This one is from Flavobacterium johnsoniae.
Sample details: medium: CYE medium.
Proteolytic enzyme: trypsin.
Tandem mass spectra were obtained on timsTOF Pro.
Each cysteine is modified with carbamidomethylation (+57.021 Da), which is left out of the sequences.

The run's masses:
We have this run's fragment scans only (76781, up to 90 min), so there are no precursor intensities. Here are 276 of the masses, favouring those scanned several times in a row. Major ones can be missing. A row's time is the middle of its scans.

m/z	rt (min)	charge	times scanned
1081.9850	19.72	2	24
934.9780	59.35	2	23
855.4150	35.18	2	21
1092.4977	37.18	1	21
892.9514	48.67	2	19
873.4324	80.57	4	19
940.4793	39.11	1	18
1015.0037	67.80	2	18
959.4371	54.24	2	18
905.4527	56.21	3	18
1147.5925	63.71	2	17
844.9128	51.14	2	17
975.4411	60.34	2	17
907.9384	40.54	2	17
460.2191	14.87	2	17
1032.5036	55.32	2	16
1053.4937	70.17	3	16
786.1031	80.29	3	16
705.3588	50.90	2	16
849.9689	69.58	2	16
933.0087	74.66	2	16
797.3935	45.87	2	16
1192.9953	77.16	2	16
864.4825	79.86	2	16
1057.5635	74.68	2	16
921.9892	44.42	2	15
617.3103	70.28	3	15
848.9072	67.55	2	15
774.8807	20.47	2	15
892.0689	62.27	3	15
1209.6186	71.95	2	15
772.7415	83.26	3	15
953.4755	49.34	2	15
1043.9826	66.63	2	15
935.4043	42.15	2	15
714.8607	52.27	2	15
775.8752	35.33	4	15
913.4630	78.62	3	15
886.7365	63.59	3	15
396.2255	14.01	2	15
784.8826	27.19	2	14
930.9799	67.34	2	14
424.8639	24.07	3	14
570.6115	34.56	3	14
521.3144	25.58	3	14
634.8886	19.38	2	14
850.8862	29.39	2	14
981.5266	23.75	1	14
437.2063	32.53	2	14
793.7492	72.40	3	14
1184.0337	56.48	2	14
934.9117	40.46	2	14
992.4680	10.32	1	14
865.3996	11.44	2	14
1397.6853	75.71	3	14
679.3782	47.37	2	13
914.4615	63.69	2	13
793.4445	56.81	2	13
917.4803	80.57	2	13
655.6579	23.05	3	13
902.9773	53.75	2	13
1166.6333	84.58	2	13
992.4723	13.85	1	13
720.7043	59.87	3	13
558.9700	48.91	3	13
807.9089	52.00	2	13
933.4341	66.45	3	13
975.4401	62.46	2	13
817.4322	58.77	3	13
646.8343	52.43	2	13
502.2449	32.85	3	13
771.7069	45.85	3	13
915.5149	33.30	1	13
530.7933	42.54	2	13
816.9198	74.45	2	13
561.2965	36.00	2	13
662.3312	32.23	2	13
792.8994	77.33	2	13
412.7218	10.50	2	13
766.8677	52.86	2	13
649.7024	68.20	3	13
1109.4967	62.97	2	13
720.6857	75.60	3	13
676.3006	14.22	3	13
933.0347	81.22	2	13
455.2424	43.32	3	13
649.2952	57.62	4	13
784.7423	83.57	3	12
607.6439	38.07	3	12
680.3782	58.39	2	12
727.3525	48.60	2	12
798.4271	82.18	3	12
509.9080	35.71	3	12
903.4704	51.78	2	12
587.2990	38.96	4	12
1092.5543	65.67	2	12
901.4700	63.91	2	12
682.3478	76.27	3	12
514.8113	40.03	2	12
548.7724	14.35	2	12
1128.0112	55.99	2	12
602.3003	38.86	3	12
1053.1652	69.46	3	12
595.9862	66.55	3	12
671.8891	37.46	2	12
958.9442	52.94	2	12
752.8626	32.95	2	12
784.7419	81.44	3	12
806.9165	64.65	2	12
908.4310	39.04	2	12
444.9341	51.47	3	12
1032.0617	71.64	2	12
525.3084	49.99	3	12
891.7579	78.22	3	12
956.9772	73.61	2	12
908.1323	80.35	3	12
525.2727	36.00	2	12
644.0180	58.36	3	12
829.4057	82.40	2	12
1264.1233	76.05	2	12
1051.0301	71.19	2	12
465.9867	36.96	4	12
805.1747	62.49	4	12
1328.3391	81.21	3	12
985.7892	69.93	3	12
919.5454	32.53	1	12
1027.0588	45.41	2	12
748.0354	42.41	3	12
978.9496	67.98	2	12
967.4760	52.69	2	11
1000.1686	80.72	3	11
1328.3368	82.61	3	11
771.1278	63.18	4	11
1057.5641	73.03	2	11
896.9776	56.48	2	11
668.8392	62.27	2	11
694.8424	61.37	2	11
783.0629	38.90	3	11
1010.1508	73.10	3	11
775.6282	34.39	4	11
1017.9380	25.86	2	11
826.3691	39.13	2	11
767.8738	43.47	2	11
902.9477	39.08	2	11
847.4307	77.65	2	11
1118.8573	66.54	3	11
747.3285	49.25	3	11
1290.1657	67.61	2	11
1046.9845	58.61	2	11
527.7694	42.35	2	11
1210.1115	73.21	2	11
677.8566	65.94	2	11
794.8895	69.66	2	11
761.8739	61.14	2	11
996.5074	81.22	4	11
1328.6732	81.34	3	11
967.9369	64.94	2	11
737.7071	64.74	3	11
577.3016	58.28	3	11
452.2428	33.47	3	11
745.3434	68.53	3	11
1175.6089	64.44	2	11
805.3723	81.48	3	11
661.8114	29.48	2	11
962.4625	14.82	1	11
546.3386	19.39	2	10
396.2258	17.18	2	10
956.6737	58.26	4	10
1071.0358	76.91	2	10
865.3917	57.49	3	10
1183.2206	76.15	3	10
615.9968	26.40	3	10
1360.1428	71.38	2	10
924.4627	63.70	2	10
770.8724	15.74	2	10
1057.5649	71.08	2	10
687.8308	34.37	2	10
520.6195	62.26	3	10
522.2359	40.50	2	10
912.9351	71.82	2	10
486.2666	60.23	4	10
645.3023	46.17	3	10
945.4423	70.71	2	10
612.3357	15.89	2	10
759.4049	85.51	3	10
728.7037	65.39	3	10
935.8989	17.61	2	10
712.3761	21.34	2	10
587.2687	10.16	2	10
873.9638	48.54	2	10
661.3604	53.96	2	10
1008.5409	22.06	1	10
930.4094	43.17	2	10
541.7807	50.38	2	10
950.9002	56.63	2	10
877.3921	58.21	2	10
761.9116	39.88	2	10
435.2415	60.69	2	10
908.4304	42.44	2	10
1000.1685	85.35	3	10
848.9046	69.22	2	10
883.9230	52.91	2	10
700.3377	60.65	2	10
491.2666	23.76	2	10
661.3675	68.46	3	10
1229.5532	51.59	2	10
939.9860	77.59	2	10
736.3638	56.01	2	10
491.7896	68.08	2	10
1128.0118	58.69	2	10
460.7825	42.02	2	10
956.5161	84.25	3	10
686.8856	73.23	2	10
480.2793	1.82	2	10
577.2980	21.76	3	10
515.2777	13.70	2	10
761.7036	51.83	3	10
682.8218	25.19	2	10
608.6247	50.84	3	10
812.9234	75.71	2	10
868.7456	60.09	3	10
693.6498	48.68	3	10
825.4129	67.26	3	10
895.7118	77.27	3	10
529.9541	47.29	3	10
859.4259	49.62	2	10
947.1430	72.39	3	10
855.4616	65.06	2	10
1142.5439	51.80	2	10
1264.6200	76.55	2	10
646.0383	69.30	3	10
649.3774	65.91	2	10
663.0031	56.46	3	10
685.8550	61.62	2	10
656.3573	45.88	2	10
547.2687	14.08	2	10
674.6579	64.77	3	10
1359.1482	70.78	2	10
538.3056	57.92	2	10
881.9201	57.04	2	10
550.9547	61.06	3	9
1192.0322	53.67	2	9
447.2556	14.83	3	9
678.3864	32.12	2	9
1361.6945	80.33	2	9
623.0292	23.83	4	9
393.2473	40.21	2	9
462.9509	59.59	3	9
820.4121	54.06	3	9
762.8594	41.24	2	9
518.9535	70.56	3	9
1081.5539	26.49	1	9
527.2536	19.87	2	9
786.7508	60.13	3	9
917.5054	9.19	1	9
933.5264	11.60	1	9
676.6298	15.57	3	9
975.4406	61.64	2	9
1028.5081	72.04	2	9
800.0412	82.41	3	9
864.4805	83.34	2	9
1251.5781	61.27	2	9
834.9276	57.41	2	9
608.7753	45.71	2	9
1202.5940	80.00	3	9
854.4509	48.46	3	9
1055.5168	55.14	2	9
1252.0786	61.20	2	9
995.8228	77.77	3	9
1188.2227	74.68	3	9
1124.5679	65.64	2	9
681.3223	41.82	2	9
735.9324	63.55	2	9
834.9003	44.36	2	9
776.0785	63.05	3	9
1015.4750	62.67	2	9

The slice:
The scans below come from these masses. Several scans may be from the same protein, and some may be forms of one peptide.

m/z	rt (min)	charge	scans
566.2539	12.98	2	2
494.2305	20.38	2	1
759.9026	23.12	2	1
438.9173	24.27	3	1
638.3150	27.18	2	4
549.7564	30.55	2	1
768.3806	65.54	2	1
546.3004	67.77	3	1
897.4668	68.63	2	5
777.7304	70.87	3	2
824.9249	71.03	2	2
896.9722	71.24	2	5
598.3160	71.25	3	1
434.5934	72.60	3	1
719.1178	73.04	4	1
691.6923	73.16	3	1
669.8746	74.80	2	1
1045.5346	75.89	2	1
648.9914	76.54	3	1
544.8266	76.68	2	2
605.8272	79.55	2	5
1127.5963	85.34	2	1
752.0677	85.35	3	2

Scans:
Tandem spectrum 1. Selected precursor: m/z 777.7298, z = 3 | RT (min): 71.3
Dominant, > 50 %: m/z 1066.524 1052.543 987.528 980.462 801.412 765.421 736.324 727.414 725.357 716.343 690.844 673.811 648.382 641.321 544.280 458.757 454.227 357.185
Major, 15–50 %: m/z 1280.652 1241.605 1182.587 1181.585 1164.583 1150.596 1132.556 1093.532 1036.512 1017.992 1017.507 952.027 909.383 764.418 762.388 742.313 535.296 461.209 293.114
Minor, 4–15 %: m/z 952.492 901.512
Possible sequences:
* SVISRPEFAYETSTDINVFR, probability 0.90
From: acyl-CoA oxidase (Fjoh_3394, A5FEF7)
Matched peaks: 458.757 -> b8++; 535.296 -> y4; 648.382 -> y5; 690.844 -> b12++; 725.357 -> b13-H2O++; 987.528 -> b9; 1052.543 -> y9; 1150.596 -> b10; 1181.585 -> y10; 1182.587 -> y10 iso1

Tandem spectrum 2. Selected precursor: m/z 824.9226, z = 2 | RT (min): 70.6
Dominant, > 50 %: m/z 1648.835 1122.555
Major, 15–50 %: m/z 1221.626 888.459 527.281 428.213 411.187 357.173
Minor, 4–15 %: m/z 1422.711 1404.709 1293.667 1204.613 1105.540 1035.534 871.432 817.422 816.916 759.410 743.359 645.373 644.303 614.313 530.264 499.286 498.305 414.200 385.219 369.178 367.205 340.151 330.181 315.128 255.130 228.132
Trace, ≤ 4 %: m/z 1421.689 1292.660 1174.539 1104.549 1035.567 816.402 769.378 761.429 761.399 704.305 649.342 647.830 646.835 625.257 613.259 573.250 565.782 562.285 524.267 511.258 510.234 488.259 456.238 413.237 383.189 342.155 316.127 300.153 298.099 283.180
Possible sequences:
* LNEAVSFENFLHTK, probability 0.99
From: oxoglutarate dehydrogenase (succinyl-transferring) (SAMN05444388_101694, A0A1M6QCM0)
Matched peaks: 228.132 -> b2; 300.153 -> int. EAV; 315.128 -> int. NEA; 340.151 -> b3-NH3; 357.173 -> b3; 367.205 -> y3-H2O; 385.219 -> y3; 411.187 -> b4-NH3; 414.200 -> int. NEAV; 428.213 -> b4; 498.305 -> y4; 499.286 -> a5; 527.281 -> b5; 614.313 -> b6; 645.373 -> y5; 646.835 -> y11++; 743.359 -> b7-H2O; 759.410 -> y6; 816.402 -> p-NH3++; 871.432 -> y7-NH3; 888.459 -> y7; 1035.534 -> y8; 1104.549 -> y9-H2O; 1105.540 -> y9-NH3; 1122.555 -> y9; 1204.613 -> y10-NH3; 1221.626 -> y10; 1292.660 -> y11; 1293.667 -> y11 iso1; 1421.689 -> y12; 1648.835 -> p

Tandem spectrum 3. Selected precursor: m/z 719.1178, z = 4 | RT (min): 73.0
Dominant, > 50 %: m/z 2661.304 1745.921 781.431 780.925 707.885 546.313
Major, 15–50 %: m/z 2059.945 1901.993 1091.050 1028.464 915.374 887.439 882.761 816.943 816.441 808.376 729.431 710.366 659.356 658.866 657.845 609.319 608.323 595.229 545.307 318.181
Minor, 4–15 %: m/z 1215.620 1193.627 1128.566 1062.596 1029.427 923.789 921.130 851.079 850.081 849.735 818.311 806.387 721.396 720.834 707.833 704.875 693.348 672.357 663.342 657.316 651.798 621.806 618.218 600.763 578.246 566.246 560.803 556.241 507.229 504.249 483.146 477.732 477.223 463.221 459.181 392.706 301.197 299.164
Possible sequences:
* LVIDDHDYGVN[Deamidated]AFVVPLRDTDGNTVK, probability 0.45
* LVIDDHDYGVNAFVVPLRDTDGNTVK selected as M+1, probability 0.40
* something else, probability 0.15
The 1 Da shift has two readings: isotope or deamidation.
From: acyl-CoA oxidase (Fjoh_3394, A5FEF7)
Matched peaks, taking the likeliest candidate: 318.181 -> int. AFV; 477.223 -> b8-H2O++; 483.146 -> int. DDHD; 608.323 -> y11++; 657.316 -> b12++; 657.845 -> y12++; 693.348 -> b6; 780.925 -> y14++; 781.431 -> y14++ iso1; 808.376 -> b7; 816.441 -> y15++; 816.943 -> y15++ iso1; 850.081 -> y23+++; 1028.464 -> b9; 1091.050 -> y20++; 1215.620 -> y11; 2661.304 -> y24

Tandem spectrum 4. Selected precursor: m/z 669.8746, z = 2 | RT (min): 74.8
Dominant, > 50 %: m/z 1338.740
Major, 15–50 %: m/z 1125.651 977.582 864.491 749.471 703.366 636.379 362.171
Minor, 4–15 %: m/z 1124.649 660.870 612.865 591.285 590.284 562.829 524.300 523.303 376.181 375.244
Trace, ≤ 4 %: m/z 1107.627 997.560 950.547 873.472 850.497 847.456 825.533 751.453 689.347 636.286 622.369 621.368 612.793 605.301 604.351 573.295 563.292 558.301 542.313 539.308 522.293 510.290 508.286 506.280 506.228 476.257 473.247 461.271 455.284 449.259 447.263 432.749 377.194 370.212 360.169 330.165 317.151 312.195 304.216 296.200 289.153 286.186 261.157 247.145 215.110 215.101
Possible sequences:
* DVFIDLLGYRK, probability 0.99
From: oxoglutarate dehydrogenase (succinyl-transferring) (SAMN05444388_101694, A0A1M6QCM0)
Matched peaks: 215.101 -> b2; 247.145 -> int. VF; 286.186 -> y2-NH3; 362.171 -> b3; 375.244 -> y6++; 377.194 -> int. GYR; 432.749 -> y7++; 447.263 -> int. LLGY; 449.259 -> y3-NH3; 455.284 -> int. IDLL; 506.280 -> y4-NH3; 523.303 -> y4; 562.829 -> y9++; 590.284 -> b5; 636.379 -> y5; 660.870 -> p-H2O++; 703.366 -> b6; 749.471 -> y6; 847.456 -> y7-NH3; 864.491 -> y7; 873.472 -> b8; 977.582 -> y8; 1107.627 -> y9-NH3; 1124.649 -> y9; 1338.740 -> p

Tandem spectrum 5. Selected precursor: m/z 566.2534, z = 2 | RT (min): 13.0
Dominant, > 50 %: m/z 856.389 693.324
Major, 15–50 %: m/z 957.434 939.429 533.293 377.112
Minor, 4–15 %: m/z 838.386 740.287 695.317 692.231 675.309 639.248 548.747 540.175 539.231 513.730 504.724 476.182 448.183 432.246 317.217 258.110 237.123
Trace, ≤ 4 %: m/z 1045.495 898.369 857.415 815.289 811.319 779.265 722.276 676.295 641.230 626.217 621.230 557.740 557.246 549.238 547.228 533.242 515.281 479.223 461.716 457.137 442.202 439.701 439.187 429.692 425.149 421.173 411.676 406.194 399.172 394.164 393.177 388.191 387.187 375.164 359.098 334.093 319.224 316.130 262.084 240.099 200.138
Possible sequences:
* SSTYCTDVAK, probability 0.99
From: oxoglutarate dehydrogenase (succinyl-transferring) (SAMN05444388_101694, A0A1M6QCM0)
Matched peaks: 200.138 -> y2-H2O; 258.110 -> b3-H2O; 262.084 -> int. CT; 317.217 -> y3; 377.112 -> int. CTD; 387.187 -> int. TDVA; 421.173 -> b4-H2O; 425.149 -> int. TYC; 432.246 -> y4; 439.187 -> b4; 476.182 -> int. CTDV; 479.223 -> y8++; 513.730 -> y9-H2O++; 515.281 -> y5-H2O; 533.293 -> y5; 540.175 -> int. YCTD; 557.246 -> p-H2O++; 557.740 -> p-NH3++; 675.309 -> y6-H2O; 676.295 -> y6-NH3; 693.324 -> y6; 815.289 -> b7; 838.386 -> y7-H2O; 856.389 -> y7; 939.429 -> y8-H2O; 957.434 -> y8

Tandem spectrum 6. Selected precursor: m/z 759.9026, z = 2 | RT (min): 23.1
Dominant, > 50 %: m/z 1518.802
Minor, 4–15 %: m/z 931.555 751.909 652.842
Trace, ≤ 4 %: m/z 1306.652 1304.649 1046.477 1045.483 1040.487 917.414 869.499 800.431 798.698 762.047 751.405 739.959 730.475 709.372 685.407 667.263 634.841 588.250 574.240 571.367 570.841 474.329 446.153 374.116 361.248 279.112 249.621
Possible sequences:
* TIEDENSKQILTK, probability 0.99
From: acyl-CoA oxidase (Fjoh_3394, A5FEF7)
Matched peaks: 361.248 -> y3; 374.116 -> int. EDE; 446.153 -> int. DENS; 474.329 -> y4; 588.250 -> b5; 652.842 -> y11++; 709.372 -> y12++; 730.475 -> y6; 751.405 -> p-NH3++; 917.414 -> b8; 931.555 -> y8; 1045.483 -> b9; 1304.649 -> y11; 1518.802 -> p

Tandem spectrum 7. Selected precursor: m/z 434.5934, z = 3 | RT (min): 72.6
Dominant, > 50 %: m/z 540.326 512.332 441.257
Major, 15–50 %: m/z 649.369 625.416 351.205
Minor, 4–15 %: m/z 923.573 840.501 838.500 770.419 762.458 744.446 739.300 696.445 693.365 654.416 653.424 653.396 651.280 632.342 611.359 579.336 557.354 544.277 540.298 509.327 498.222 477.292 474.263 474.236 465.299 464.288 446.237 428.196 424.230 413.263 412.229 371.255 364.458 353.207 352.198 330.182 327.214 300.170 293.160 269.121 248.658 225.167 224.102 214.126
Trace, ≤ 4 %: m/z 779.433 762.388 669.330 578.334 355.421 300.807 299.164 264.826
Possible sequences:
* GRLNVLANIFGK, probability 0.99
From: oxoglutarate dehydrogenase (succinyl-transferring) (SAMN05444388_101694, A0A1M6QCM0)
Matched peaks: 214.126 -> b2; 327.214 -> b3; 351.205 -> y3; 413.263 -> a4; 424.230 -> b4-NH3; 441.257 -> b4; 464.288 -> y4; 512.332 -> a5; 540.326 -> b5; 578.334 -> y5; 632.342 -> y6-NH3; 649.369 -> y6; 762.458 -> y7; 838.500 -> b8

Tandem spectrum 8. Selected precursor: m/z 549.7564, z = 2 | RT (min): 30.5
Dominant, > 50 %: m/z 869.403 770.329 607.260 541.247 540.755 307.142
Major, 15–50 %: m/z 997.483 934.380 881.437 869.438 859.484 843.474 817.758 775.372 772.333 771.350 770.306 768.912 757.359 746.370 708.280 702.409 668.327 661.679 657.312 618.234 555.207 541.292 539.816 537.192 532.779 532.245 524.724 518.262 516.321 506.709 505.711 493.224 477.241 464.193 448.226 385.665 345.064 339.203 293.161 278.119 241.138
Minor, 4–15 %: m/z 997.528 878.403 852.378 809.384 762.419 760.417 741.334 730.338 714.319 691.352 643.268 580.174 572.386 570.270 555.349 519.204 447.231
Possible sequences:
* QTVYNWCK, probability 0.99
From: acyl-CoA oxidase (Fjoh_3394, A5FEF7)
Matched peaks: 307.142 -> y2; 385.665 -> y5++; 464.193 -> int. YNW; 493.224 -> y3; 540.755 -> p-H2O++; 541.247 -> p-NH3++; 607.260 -> y4; 770.329 -> y5; 852.378 -> y6-NH3; 869.403 -> y6; 934.380 -> b7-H2O

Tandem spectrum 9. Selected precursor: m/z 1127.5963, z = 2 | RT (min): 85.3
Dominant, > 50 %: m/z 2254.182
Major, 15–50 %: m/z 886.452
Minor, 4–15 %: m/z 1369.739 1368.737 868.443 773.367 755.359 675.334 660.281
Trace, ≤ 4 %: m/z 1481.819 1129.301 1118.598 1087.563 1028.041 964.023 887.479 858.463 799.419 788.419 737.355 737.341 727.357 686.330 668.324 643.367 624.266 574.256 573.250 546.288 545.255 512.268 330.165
Possible sequences:
* SLEGGESIIPALDALIEQAAEK, probability 0.90
From: oxoglutarate dehydrogenase (succinyl-transferring) (SAMN05444388_101694, A0A1M6QCM0)
Matched peaks: 330.165 -> b3; 545.255 -> a6; 546.288 -> y5; 573.250 -> b6; 660.281 -> b7; 675.334 -> y6; 755.359 -> b8-H2O; 773.367 -> b8; 788.419 -> y7; 868.443 -> b9-H2O; 886.452 -> b9; 1087.563 -> y10; 1118.598 -> p-H2O++; 1368.737 -> y13; 1481.819 -> y14; 2254.182 -> p

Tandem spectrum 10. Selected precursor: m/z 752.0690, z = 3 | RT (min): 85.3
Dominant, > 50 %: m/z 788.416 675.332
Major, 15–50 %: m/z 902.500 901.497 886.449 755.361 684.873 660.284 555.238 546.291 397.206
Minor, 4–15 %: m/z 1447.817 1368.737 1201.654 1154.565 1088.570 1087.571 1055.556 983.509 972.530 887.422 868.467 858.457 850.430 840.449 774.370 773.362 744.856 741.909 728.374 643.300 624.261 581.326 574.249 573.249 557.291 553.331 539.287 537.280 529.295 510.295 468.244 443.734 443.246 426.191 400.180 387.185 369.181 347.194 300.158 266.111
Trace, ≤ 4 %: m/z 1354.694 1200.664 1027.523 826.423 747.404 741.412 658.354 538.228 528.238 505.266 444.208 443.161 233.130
The same neutral mass as scan 9, in a different charge state and at about the same time. The peaks in common include scan 9's b7, b8, b9, y5, y6, y7, y10 and y13.
Possible sequences:
* SLEGGESIIPALDALIEQAAEK, probability 0.99
From: oxoglutarate dehydrogenase (succinyl-transferring) (SAMN05444388_101694, A0A1M6QCM0)
Matched peaks: 347.194 -> y3; 369.181 -> b4-H2O; 387.185 -> b4; 397.206 -> int. PALD; 400.180 -> int. EQAA; 426.191 -> b5-H2O; 444.208 -> b5; 468.244 -> int. PALDA; 546.291 -> y5; 555.238 -> b6-H2O; 573.249 -> b6; 581.326 -> int. PALDAL; 660.284 -> b7; 675.332 -> y6; 684.873 -> y13++; 741.412 -> y14++; 741.909 -> y14++ iso1; 755.361 -> b8-H2O; 773.362 -> b8; 788.416 -> y7; 858.457 -> a9; 886.449 -> b9; 901.497 -> y8; 902.500 -> y8 iso1; 972.530 -> y9; 983.509 -> b10; 1027.523 -> y20++; 1087.571 -> y10; 1088.570 -> y10 iso1; 1200.664 -> y11; 1368.737 -> y13

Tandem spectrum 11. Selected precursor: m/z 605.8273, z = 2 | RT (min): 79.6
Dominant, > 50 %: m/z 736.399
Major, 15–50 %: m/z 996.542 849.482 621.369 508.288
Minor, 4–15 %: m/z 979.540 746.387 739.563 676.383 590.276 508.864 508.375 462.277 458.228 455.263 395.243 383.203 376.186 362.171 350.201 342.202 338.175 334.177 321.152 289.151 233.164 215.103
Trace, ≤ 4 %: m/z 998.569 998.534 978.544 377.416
Relative to scan 4, this peptide measures about 128.09 Da lighter. The peaks in common include that scan's b2, b3 and b5. Moved by the same mass: that scan's y5 to 508.288 (y4 here), y6 to 621.369 (y5 here), y7 to 736.399 (y6 here), y8 to 849.482 (y7 here), y9 to 996.542 (y8 here).
Possible sequences:
* DVFIDLLGYR, probability 0.99
From: oxoglutarate dehydrogenase (succinyl-transferring) (SAMN05444388_101694, A0A1M6QCM0)
Matched peaks: 215.103 -> b2; 321.152 -> y2-NH3; 334.177 -> a3; 342.202 -> int. IDL; 362.171 -> b3; 376.186 -> int. FID; 508.288 -> y4; 590.276 -> b5; 621.369 -> y5; 736.399 -> y6; 849.482 -> y7; 978.544 -> y8-H2O; 996.542 -> y8

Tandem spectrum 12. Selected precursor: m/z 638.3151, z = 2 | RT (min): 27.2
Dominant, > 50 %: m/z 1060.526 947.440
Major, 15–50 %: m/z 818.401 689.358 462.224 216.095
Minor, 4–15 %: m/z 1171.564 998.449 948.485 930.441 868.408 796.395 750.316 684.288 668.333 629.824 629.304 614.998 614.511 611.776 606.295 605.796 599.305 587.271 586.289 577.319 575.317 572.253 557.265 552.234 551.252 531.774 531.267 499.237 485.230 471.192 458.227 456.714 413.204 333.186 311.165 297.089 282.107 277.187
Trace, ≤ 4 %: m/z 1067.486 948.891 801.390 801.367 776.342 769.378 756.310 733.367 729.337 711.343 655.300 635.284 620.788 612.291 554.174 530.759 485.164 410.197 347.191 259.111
Possible sequences:
* SQLEENLEASR, probability 0.99
From: oxoglutarate dehydrogenase (succinyl-transferring) (SAMN05444388_101694, A0A1M6QCM0)
Matched peaks: 216.095 -> b2; 333.186 -> y3; 458.227 -> b4; 462.224 -> y4; 530.759 -> y9++; 575.317 -> y5; 586.289 -> y10-NH3++; 587.271 -> b5; 629.304 -> p-H2O++; 684.288 -> b6-NH3; 689.358 -> y6; 796.395 -> b7-H2O; 801.367 -> y7-NH3; 818.401 -> y7; 947.440 -> y8; 1060.526 -> y9; 1171.564 -> y10-NH3

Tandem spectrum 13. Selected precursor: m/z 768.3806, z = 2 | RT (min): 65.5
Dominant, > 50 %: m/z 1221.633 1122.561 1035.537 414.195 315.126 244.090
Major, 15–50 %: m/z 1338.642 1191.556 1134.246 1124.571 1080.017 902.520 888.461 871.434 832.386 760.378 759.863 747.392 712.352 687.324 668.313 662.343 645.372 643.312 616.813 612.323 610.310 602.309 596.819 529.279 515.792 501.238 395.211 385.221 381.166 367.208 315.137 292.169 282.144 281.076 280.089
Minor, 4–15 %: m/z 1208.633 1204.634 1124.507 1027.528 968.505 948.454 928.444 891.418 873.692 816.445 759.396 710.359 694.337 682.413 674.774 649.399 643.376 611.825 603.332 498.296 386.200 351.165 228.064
Compared with scan 2, the neutral mass is about 113.08 Da lighter. Shared peaks include scan 2's y3, y4, y5, y7, y8, y9 and y10. Moved by the same mass: that scan's b3 to 244.090 (b2 here), b4 to 315.126 (b3 here), b5 to 414.195 (b4 here), b6 to 501.238 (b5 here).
Possible sequences:
* NEAVSFENFLHTK, probability 0.99
From: oxoglutarate dehydrogenase (succinyl-transferring) (SAMN05444388_101694, A0A1M6QCM0)
Matched peaks: 244.090 -> b2; 315.126 -> b3; 367.208 -> y3-H2O; 385.221 -> y3; 414.195 -> b4; 498.296 -> y4; 501.238 -> b5; 602.309 -> y10-H2O++; 645.372 -> y5; 759.863 -> p-NH3++; 871.434 -> y7-NH3; 888.461 -> y7; 1035.537 -> y8; 1122.561 -> y9; 1221.633 -> y10

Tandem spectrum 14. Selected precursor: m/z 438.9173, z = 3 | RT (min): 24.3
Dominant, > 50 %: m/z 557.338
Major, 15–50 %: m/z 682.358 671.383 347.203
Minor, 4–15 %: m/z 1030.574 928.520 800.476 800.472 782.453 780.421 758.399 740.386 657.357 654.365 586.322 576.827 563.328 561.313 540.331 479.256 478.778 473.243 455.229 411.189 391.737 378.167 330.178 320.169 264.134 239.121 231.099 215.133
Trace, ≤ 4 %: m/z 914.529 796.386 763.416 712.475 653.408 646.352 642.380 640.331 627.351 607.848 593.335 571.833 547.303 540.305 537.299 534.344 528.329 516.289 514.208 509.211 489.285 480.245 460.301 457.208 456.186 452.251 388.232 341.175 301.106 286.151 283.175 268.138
Possible sequences:
* TAITEKNPIATR, probability 0.90
From: acyl-CoA oxidase (Fjoh_3394, A5FEF7)
Matched peaks: 231.099 -> int. TE; 330.178 -> y3-NH3; 347.203 -> y3; 540.305 -> y5-NH3; 557.338 -> y5; 571.833 -> y10++; 654.365 -> y6-NH3; 671.383 -> y6; 740.386 -> b7-H2O; 758.399 -> b7; 782.453 -> y7-NH3; 928.520 -> y8

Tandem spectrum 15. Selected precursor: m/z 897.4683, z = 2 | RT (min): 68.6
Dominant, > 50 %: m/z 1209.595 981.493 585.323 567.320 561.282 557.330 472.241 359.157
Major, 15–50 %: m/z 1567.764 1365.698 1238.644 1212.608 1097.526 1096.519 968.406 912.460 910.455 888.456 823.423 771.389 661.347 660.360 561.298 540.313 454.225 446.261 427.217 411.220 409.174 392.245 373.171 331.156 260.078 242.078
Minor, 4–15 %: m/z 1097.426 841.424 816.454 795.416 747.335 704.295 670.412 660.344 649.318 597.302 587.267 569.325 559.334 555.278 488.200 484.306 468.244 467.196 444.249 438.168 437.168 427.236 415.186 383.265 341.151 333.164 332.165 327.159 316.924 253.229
Possible sequences:
* LLSDGVIDASYVN[Deamidated]GLEK, probability 0.99
From: oxoglutarate dehydrogenase (succinyl-transferring) (SAMN05444388_101694, A0A1M6QCM0)
Matched peaks: 359.157 -> int. SDGV; 373.171 -> int. LSDG; 411.220 -> b4-H2O; 415.186 -> int. N[Deamidated]GLE; 437.168 -> int. DASY; 446.261 -> y4; 468.244 -> b5-H2O; 557.330 -> a6; 561.282 -> y5; 567.320 -> b6-H2O; 585.323 -> b6; 660.360 -> y6; 795.416 -> b8-H2O; 823.423 -> y7; 888.456 -> p-H2O++; 910.455 -> y8; 981.493 -> y9; 1096.519 -> y10; 1097.526 -> y10 iso1; 1209.595 -> y11; 1365.698 -> y13; 1567.764 -> y15

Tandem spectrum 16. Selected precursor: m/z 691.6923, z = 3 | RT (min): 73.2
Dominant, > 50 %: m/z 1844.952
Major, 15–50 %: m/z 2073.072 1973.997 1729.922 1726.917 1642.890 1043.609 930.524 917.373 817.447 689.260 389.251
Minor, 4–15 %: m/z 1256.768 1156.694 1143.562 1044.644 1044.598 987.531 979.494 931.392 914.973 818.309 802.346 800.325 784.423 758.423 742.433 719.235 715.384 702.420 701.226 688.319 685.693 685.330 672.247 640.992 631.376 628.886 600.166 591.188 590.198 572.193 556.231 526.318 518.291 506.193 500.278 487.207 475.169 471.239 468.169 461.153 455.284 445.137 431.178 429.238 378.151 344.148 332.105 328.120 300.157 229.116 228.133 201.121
Possible sequences:
* VEDSEEEVILLDAIENKK, probability 0.99
From: oxoglutarate dehydrogenase (succinyl-transferring) (SAMN05444388_101694, A0A1M6QCM0)
Matched peaks: 201.121 -> a2; 229.116 -> b2; 300.157 -> int. LDA; 344.148 -> b3; 389.251 -> y3; 431.178 -> b4; 455.284 -> int. EVIL; 461.153 -> int. EDSE; 475.169 -> int. SEEE; 487.207 -> int. EEEV; 500.278 -> y4-H2O; 518.291 -> y4; 631.376 -> y5; 685.693 -> p-H2O+++; 689.260 -> b6; 702.420 -> y6; 817.447 -> y7; 818.309 -> b7; 917.373 -> b8; 930.524 -> y8; 1043.609 -> y9; 1156.694 -> y10; 1642.890 -> y14; 1729.922 -> y15; 1844.952 -> y16; 1973.997 -> y17; 2073.072 -> p

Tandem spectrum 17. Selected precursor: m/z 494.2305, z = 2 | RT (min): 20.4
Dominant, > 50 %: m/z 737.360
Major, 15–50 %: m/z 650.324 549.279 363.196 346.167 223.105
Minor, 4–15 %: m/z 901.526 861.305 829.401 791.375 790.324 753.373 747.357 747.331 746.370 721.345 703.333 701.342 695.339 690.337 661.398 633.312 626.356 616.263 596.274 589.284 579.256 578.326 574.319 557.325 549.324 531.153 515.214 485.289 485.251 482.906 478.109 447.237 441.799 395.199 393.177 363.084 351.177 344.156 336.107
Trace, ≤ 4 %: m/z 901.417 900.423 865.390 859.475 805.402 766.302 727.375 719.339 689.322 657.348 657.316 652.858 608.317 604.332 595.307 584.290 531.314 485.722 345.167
Possible sequences:
* SYSTWSTR, probability 0.99
From: acyl-CoA oxidase (Fjoh_3394, A5FEF7)
Matched peaks: 223.105 -> a2; 363.196 -> y3; 485.722 -> p-NH3++; 549.279 -> y4; 650.324 -> y5; 737.360 -> y6; 900.423 -> y7

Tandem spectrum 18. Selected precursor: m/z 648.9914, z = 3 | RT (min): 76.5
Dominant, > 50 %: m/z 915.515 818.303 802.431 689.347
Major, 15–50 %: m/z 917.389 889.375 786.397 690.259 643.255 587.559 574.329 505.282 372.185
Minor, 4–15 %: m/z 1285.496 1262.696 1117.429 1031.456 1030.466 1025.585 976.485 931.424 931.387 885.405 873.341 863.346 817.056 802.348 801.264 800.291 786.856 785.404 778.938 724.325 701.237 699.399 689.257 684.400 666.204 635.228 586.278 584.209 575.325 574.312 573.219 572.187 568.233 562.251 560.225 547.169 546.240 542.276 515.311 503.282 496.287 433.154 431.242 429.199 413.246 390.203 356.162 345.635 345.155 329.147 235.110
Against scan 16, this peptide measures about 128.10 Da lighter. Recurring here: scan 16's b6, b7 and b8. Shifted by that mass: that scan's y5 to 503.282 (y4 here), y6 to 574.312 (y5 here), y7 to 689.347 (y6 here), y8 to 802.431 (y7 here), y9 to 915.515 (y8 here).
Possible sequences:
* VEDSEEEVILLDAIENK, probability 0.99
From: oxoglutarate dehydrogenase (succinyl-transferring) (SAMN05444388_101694, A0A1M6QCM0)
Matched peaks: 372.185 -> y3-H2O; 390.203 -> y3; 429.199 -> int. DAIE; 503.282 -> y4; 560.225 -> b5; 574.312 -> y5; 689.257 -> b6; 689.347 -> y6; 785.404 -> y7-NH3; 800.291 -> b7-H2O; 802.431 -> y7; 818.303 -> b7; 889.375 -> a8; 915.515 -> y8; 917.389 -> b8; 1030.466 -> b9

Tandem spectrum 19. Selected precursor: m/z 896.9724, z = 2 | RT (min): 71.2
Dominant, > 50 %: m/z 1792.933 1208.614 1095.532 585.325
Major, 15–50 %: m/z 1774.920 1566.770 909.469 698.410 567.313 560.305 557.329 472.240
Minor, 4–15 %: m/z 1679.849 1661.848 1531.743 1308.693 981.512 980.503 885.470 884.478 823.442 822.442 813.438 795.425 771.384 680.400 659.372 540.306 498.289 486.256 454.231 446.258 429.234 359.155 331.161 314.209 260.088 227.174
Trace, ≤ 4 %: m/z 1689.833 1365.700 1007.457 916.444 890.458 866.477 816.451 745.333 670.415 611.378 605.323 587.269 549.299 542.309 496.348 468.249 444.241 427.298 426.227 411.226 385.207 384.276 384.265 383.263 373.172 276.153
Compared with scan 15, this peptide measures about 0.99 Da lighter. Recurring here: scan 15's b6 and y4. Moved by the same mass: scan 15's y5 to 560.305, y6 to 659.372, y7 to 822.442, y8 to 909.469, y9 to 980.503.
Possible sequences:
* LLSDGVIDASYVNGLEK, probability 0.99
From: oxoglutarate dehydrogenase (succinyl-transferring) (SAMN05444388_101694, A0A1M6QCM0)
Matched peaks: 227.174 -> b2; 260.088 -> int. SDG; 276.153 -> y2; 314.209 -> b3; 359.155 -> int. SDGV; 373.172 -> int. LSDG; 385.207 -> int. DGVI; 411.226 -> b4-H2O; 429.234 -> b4; 446.258 -> y4; 468.249 -> b5-H2O; 486.256 -> b5; 557.329 -> a6; 560.305 -> y5; 567.313 -> b6-H2O; 585.325 -> b6; 659.372 -> y6; 670.415 -> a7; 680.400 -> b7-H2O; 698.410 -> b7; 795.425 -> b8-H2O; 813.438 -> b8; 822.442 -> y7; 884.478 -> b9; 909.469 -> y8; 980.503 -> y9; 981.512 -> y9 iso1; 1095.532 -> y10; 1208.614 -> y11; 1566.770 -> y15; 1661.848 -> y16-H2O; 1679.849 -> y16; 1792.933 -> p

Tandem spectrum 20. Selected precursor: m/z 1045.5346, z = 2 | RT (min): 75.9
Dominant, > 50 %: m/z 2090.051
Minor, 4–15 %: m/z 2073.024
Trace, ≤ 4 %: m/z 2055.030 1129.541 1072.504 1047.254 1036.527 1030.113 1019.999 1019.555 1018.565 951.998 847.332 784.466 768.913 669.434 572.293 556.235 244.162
Possible sequences:
* MGLNGVDNGTISFDNVVIPK, probability 0.90
From: acyl-CoA oxidase (Fjoh_3394, A5FEF7)
Matched peaks: 244.162 -> y2; 572.293 -> b6; 669.434 -> y6; 784.466 -> y7; 1018.565 -> y9; 1036.527 -> p-H2O++; 1072.504 -> b11

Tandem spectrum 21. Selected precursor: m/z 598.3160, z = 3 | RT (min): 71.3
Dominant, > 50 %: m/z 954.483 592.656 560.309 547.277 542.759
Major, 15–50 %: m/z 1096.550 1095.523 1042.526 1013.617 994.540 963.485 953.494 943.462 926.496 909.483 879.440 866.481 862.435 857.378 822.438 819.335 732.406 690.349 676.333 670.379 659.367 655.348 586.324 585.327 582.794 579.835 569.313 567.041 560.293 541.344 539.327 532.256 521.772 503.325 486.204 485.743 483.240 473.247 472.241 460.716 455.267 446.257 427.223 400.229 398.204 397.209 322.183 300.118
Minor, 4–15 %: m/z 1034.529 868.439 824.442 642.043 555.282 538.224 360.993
The same neutral mass as scan 19, at another charge and at about the same time. Recurring here: scan 19's b6, y4, y5, y6, y7, y8 and y10.
Possible sequences:
* LLSDGVIDASYVNGLEK, probability 0.90
From: oxoglutarate dehydrogenase (succinyl-transferring) (SAMN05444388_101694, A0A1M6QCM0)
Matched peaks: 446.257 -> y4; 560.309 -> y5; 585.327 -> b6; 659.367 -> y6; 822.438 -> y7; 909.483 -> y8; 953.494 -> b10-H2O; 963.485 -> y9-NH3; 1095.523 -> y10

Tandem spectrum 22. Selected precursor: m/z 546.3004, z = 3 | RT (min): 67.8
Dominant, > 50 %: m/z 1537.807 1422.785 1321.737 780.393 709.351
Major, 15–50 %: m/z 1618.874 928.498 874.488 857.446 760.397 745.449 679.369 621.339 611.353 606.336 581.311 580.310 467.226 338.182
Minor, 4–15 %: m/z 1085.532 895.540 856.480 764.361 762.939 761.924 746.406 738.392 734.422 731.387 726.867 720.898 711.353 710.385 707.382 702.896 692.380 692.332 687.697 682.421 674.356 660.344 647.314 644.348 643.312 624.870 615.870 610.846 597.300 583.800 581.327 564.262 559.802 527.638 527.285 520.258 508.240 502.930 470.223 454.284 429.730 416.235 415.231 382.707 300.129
Possible sequences:
* VDTTFAKEGLDSIIK, probability 0.99
From: oxoglutarate dehydrogenase (succinyl-transferring) (SAMN05444388_101694, A0A1M6QCM0)
Matched peaks: 564.262 -> b5; 610.846 -> y11++; 702.896 -> y13-H2O++; 745.449 -> y7; 760.397 -> y14-H2O++; 856.480 -> y8-H2O; 874.488 -> y8; 1321.737 -> y12; 1422.785 -> y13; 1537.807 -> y14
Another precursor seems to contribute: LTSHLSAFAELEYR [z=3] - 338.182 -> y2; 467.226 -> y3; 580.310 -> y4; 709.351 -> y5; 710.385 -> b7; 780.393 -> y6; 857.446 -> b8; 1085.532 -> y9

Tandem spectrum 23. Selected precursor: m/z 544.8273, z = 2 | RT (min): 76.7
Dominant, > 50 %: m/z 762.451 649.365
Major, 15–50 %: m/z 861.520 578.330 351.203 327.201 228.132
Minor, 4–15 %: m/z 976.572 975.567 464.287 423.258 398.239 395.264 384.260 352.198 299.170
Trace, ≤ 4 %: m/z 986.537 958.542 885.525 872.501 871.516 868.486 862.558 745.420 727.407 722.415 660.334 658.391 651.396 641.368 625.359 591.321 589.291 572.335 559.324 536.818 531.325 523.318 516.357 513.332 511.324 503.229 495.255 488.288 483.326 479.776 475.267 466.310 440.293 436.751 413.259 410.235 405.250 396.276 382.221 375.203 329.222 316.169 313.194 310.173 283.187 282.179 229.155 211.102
Relative to scan 7, the neutral mass is about 213.12 Da lighter. Recurring here: scan 7's y3, y4, y5, y6 and y7. Moved by the same mass: that scan's b4 to 228.132 (b2 here), b5 to 327.201 (b3 here).
Possible sequences:
* LNVLANIFGK, probability 0.99
From: oxoglutarate dehydrogenase (succinyl-transferring) (SAMN05444388_101694, A0A1M6QCM0)
Matched peaks: 228.132 -> b2; 299.170 -> int. LAN; 310.173 -> b3-NH3; 327.201 -> b3; 351.203 -> y3; 375.203 -> int. NIF; 398.239 -> int. NVLA; 423.258 -> b4-NH3; 440.293 -> b4; 464.287 -> y4; 479.776 -> y9-NH3++; 483.326 -> a5; 488.288 -> y9++; 511.324 -> b5; 578.330 -> y5; 625.359 -> b6; 649.365 -> y6; 745.420 -> y7-NH3; 762.451 -> y7; 861.520 -> y8; 868.486 -> b8-NH3; 885.525 -> b8; 958.542 -> y9-NH3; 975.567 -> y9; 976.572 -> y9 iso1

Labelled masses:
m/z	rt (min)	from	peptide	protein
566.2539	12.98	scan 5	SSTYCTDVAK	oxoglutarate dehydrogenase (succinyl-transferring) (A0A1M6QCM0)
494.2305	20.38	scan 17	SYSTWSTR	acyl-CoA oxidase (A5FEF7)
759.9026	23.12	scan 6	TIEDENSKQILTK	acyl-CoA oxidase (A5FEF7)
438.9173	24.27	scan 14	TAITEKNPIATR	acyl-CoA oxidase (A5FEF7)
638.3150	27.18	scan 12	SQLEENLEASR	oxoglutarate dehydrogenase (succinyl-transferring) (A0A1M6QCM0)
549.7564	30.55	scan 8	QTVYNWCK	acyl-CoA oxidase (A5FEF7)
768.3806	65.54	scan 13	NEAVSFENFLHTK	oxoglutarate dehydrogenase (succinyl-transferring) (A0A1M6QCM0)
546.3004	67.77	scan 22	VDTTFAKEGLDSIIK	oxoglutarate dehydrogenase (succinyl-transferring) (A0A1M6QCM0)
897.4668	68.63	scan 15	LLSDGVIDASYVN[Deamidated]GLEK	oxoglutarate dehydrogenase (succinyl-transferring) (A0A1M6QCM0)
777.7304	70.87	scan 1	SVISRPEFAYETSTDINVFR	acyl-CoA oxidase (A5FEF7)
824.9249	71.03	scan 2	LNEAVSFENFLHTK	oxoglutarate dehydrogenase (succinyl-transferring) (A0A1M6QCM0)
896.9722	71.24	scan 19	LLSDGVIDASYVNGLEK	oxoglutarate dehydrogenase (succinyl-transferring) (A0A1M6QCM0)
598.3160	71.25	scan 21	LLSDGVIDASYVNGLEK	oxoglutarate dehydrogenase (succinyl-transferring) (A0A1M6QCM0)
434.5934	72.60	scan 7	GRLNVLANIFGK	oxoglutarate dehydrogenase (succinyl-transferring) (A0A1M6QCM0)
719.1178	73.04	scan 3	LVIDDHDYGVN[Deamidated]AFVVPLRDTDGNTVK (uncertain)	acyl-CoA oxidase (A5FEF7)
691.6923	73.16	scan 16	VEDSEEEVILLDAIENKK	oxoglutarate dehydrogenase (succinyl-transferring) (A0A1M6QCM0)
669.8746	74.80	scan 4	DVFIDLLGYRK	oxoglutarate dehydrogenase (succinyl-transferring) (A0A1M6QCM0)
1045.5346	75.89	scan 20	MGLNGVDNGTISFDNVVIPK	acyl-CoA oxidase (A5FEF7)
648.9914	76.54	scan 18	VEDSEEEVILLDAIENK	oxoglutarate dehydrogenase (succinyl-transferring) (A0A1M6QCM0)
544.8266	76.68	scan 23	LNVLANIFGK	oxoglutarate dehydrogenase (succinyl-transferring) (A0A1M6QCM0)
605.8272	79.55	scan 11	DVFIDLLGYR	oxoglutarate dehydrogenase (succinyl-transferring) (A0A1M6QCM0)
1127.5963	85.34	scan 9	SLEGGESIIPALDALIEQAAEK	oxoglutarate dehydrogenase (succinyl-transferring) (A0A1M6QCM0)
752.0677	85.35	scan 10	SLEGGESIIPALDALIEQAAEK	oxoglutarate dehydrogenase (succinyl-transferring) (A0A1M6QCM0)

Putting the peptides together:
- Scans 1, 3, 6, 8, 14, 17 and 20: 7 peptides of acyl-CoA oxidase (Fjoh_3394, A5FEF7). These scans cover residues 161-188, 324-349, 360-379, 506-513, 588-599 and 674-686 of its 752 residues.
- Scans 2, 4, 5, 7, 9, 10, 11, 12, 13, 15, 16, 18, 19, 21, 22 and 23: 13 peptides of oxoglutarate dehydrogenase (succinyl-transferring) (SAMN05444388_101694, A0A1M6QCM0). These scans cover residues 195-208, 216-237, 250-261, 393-402, 436-446, 480-496, 500-510, 540-554 and 626-643 of its 924 residues.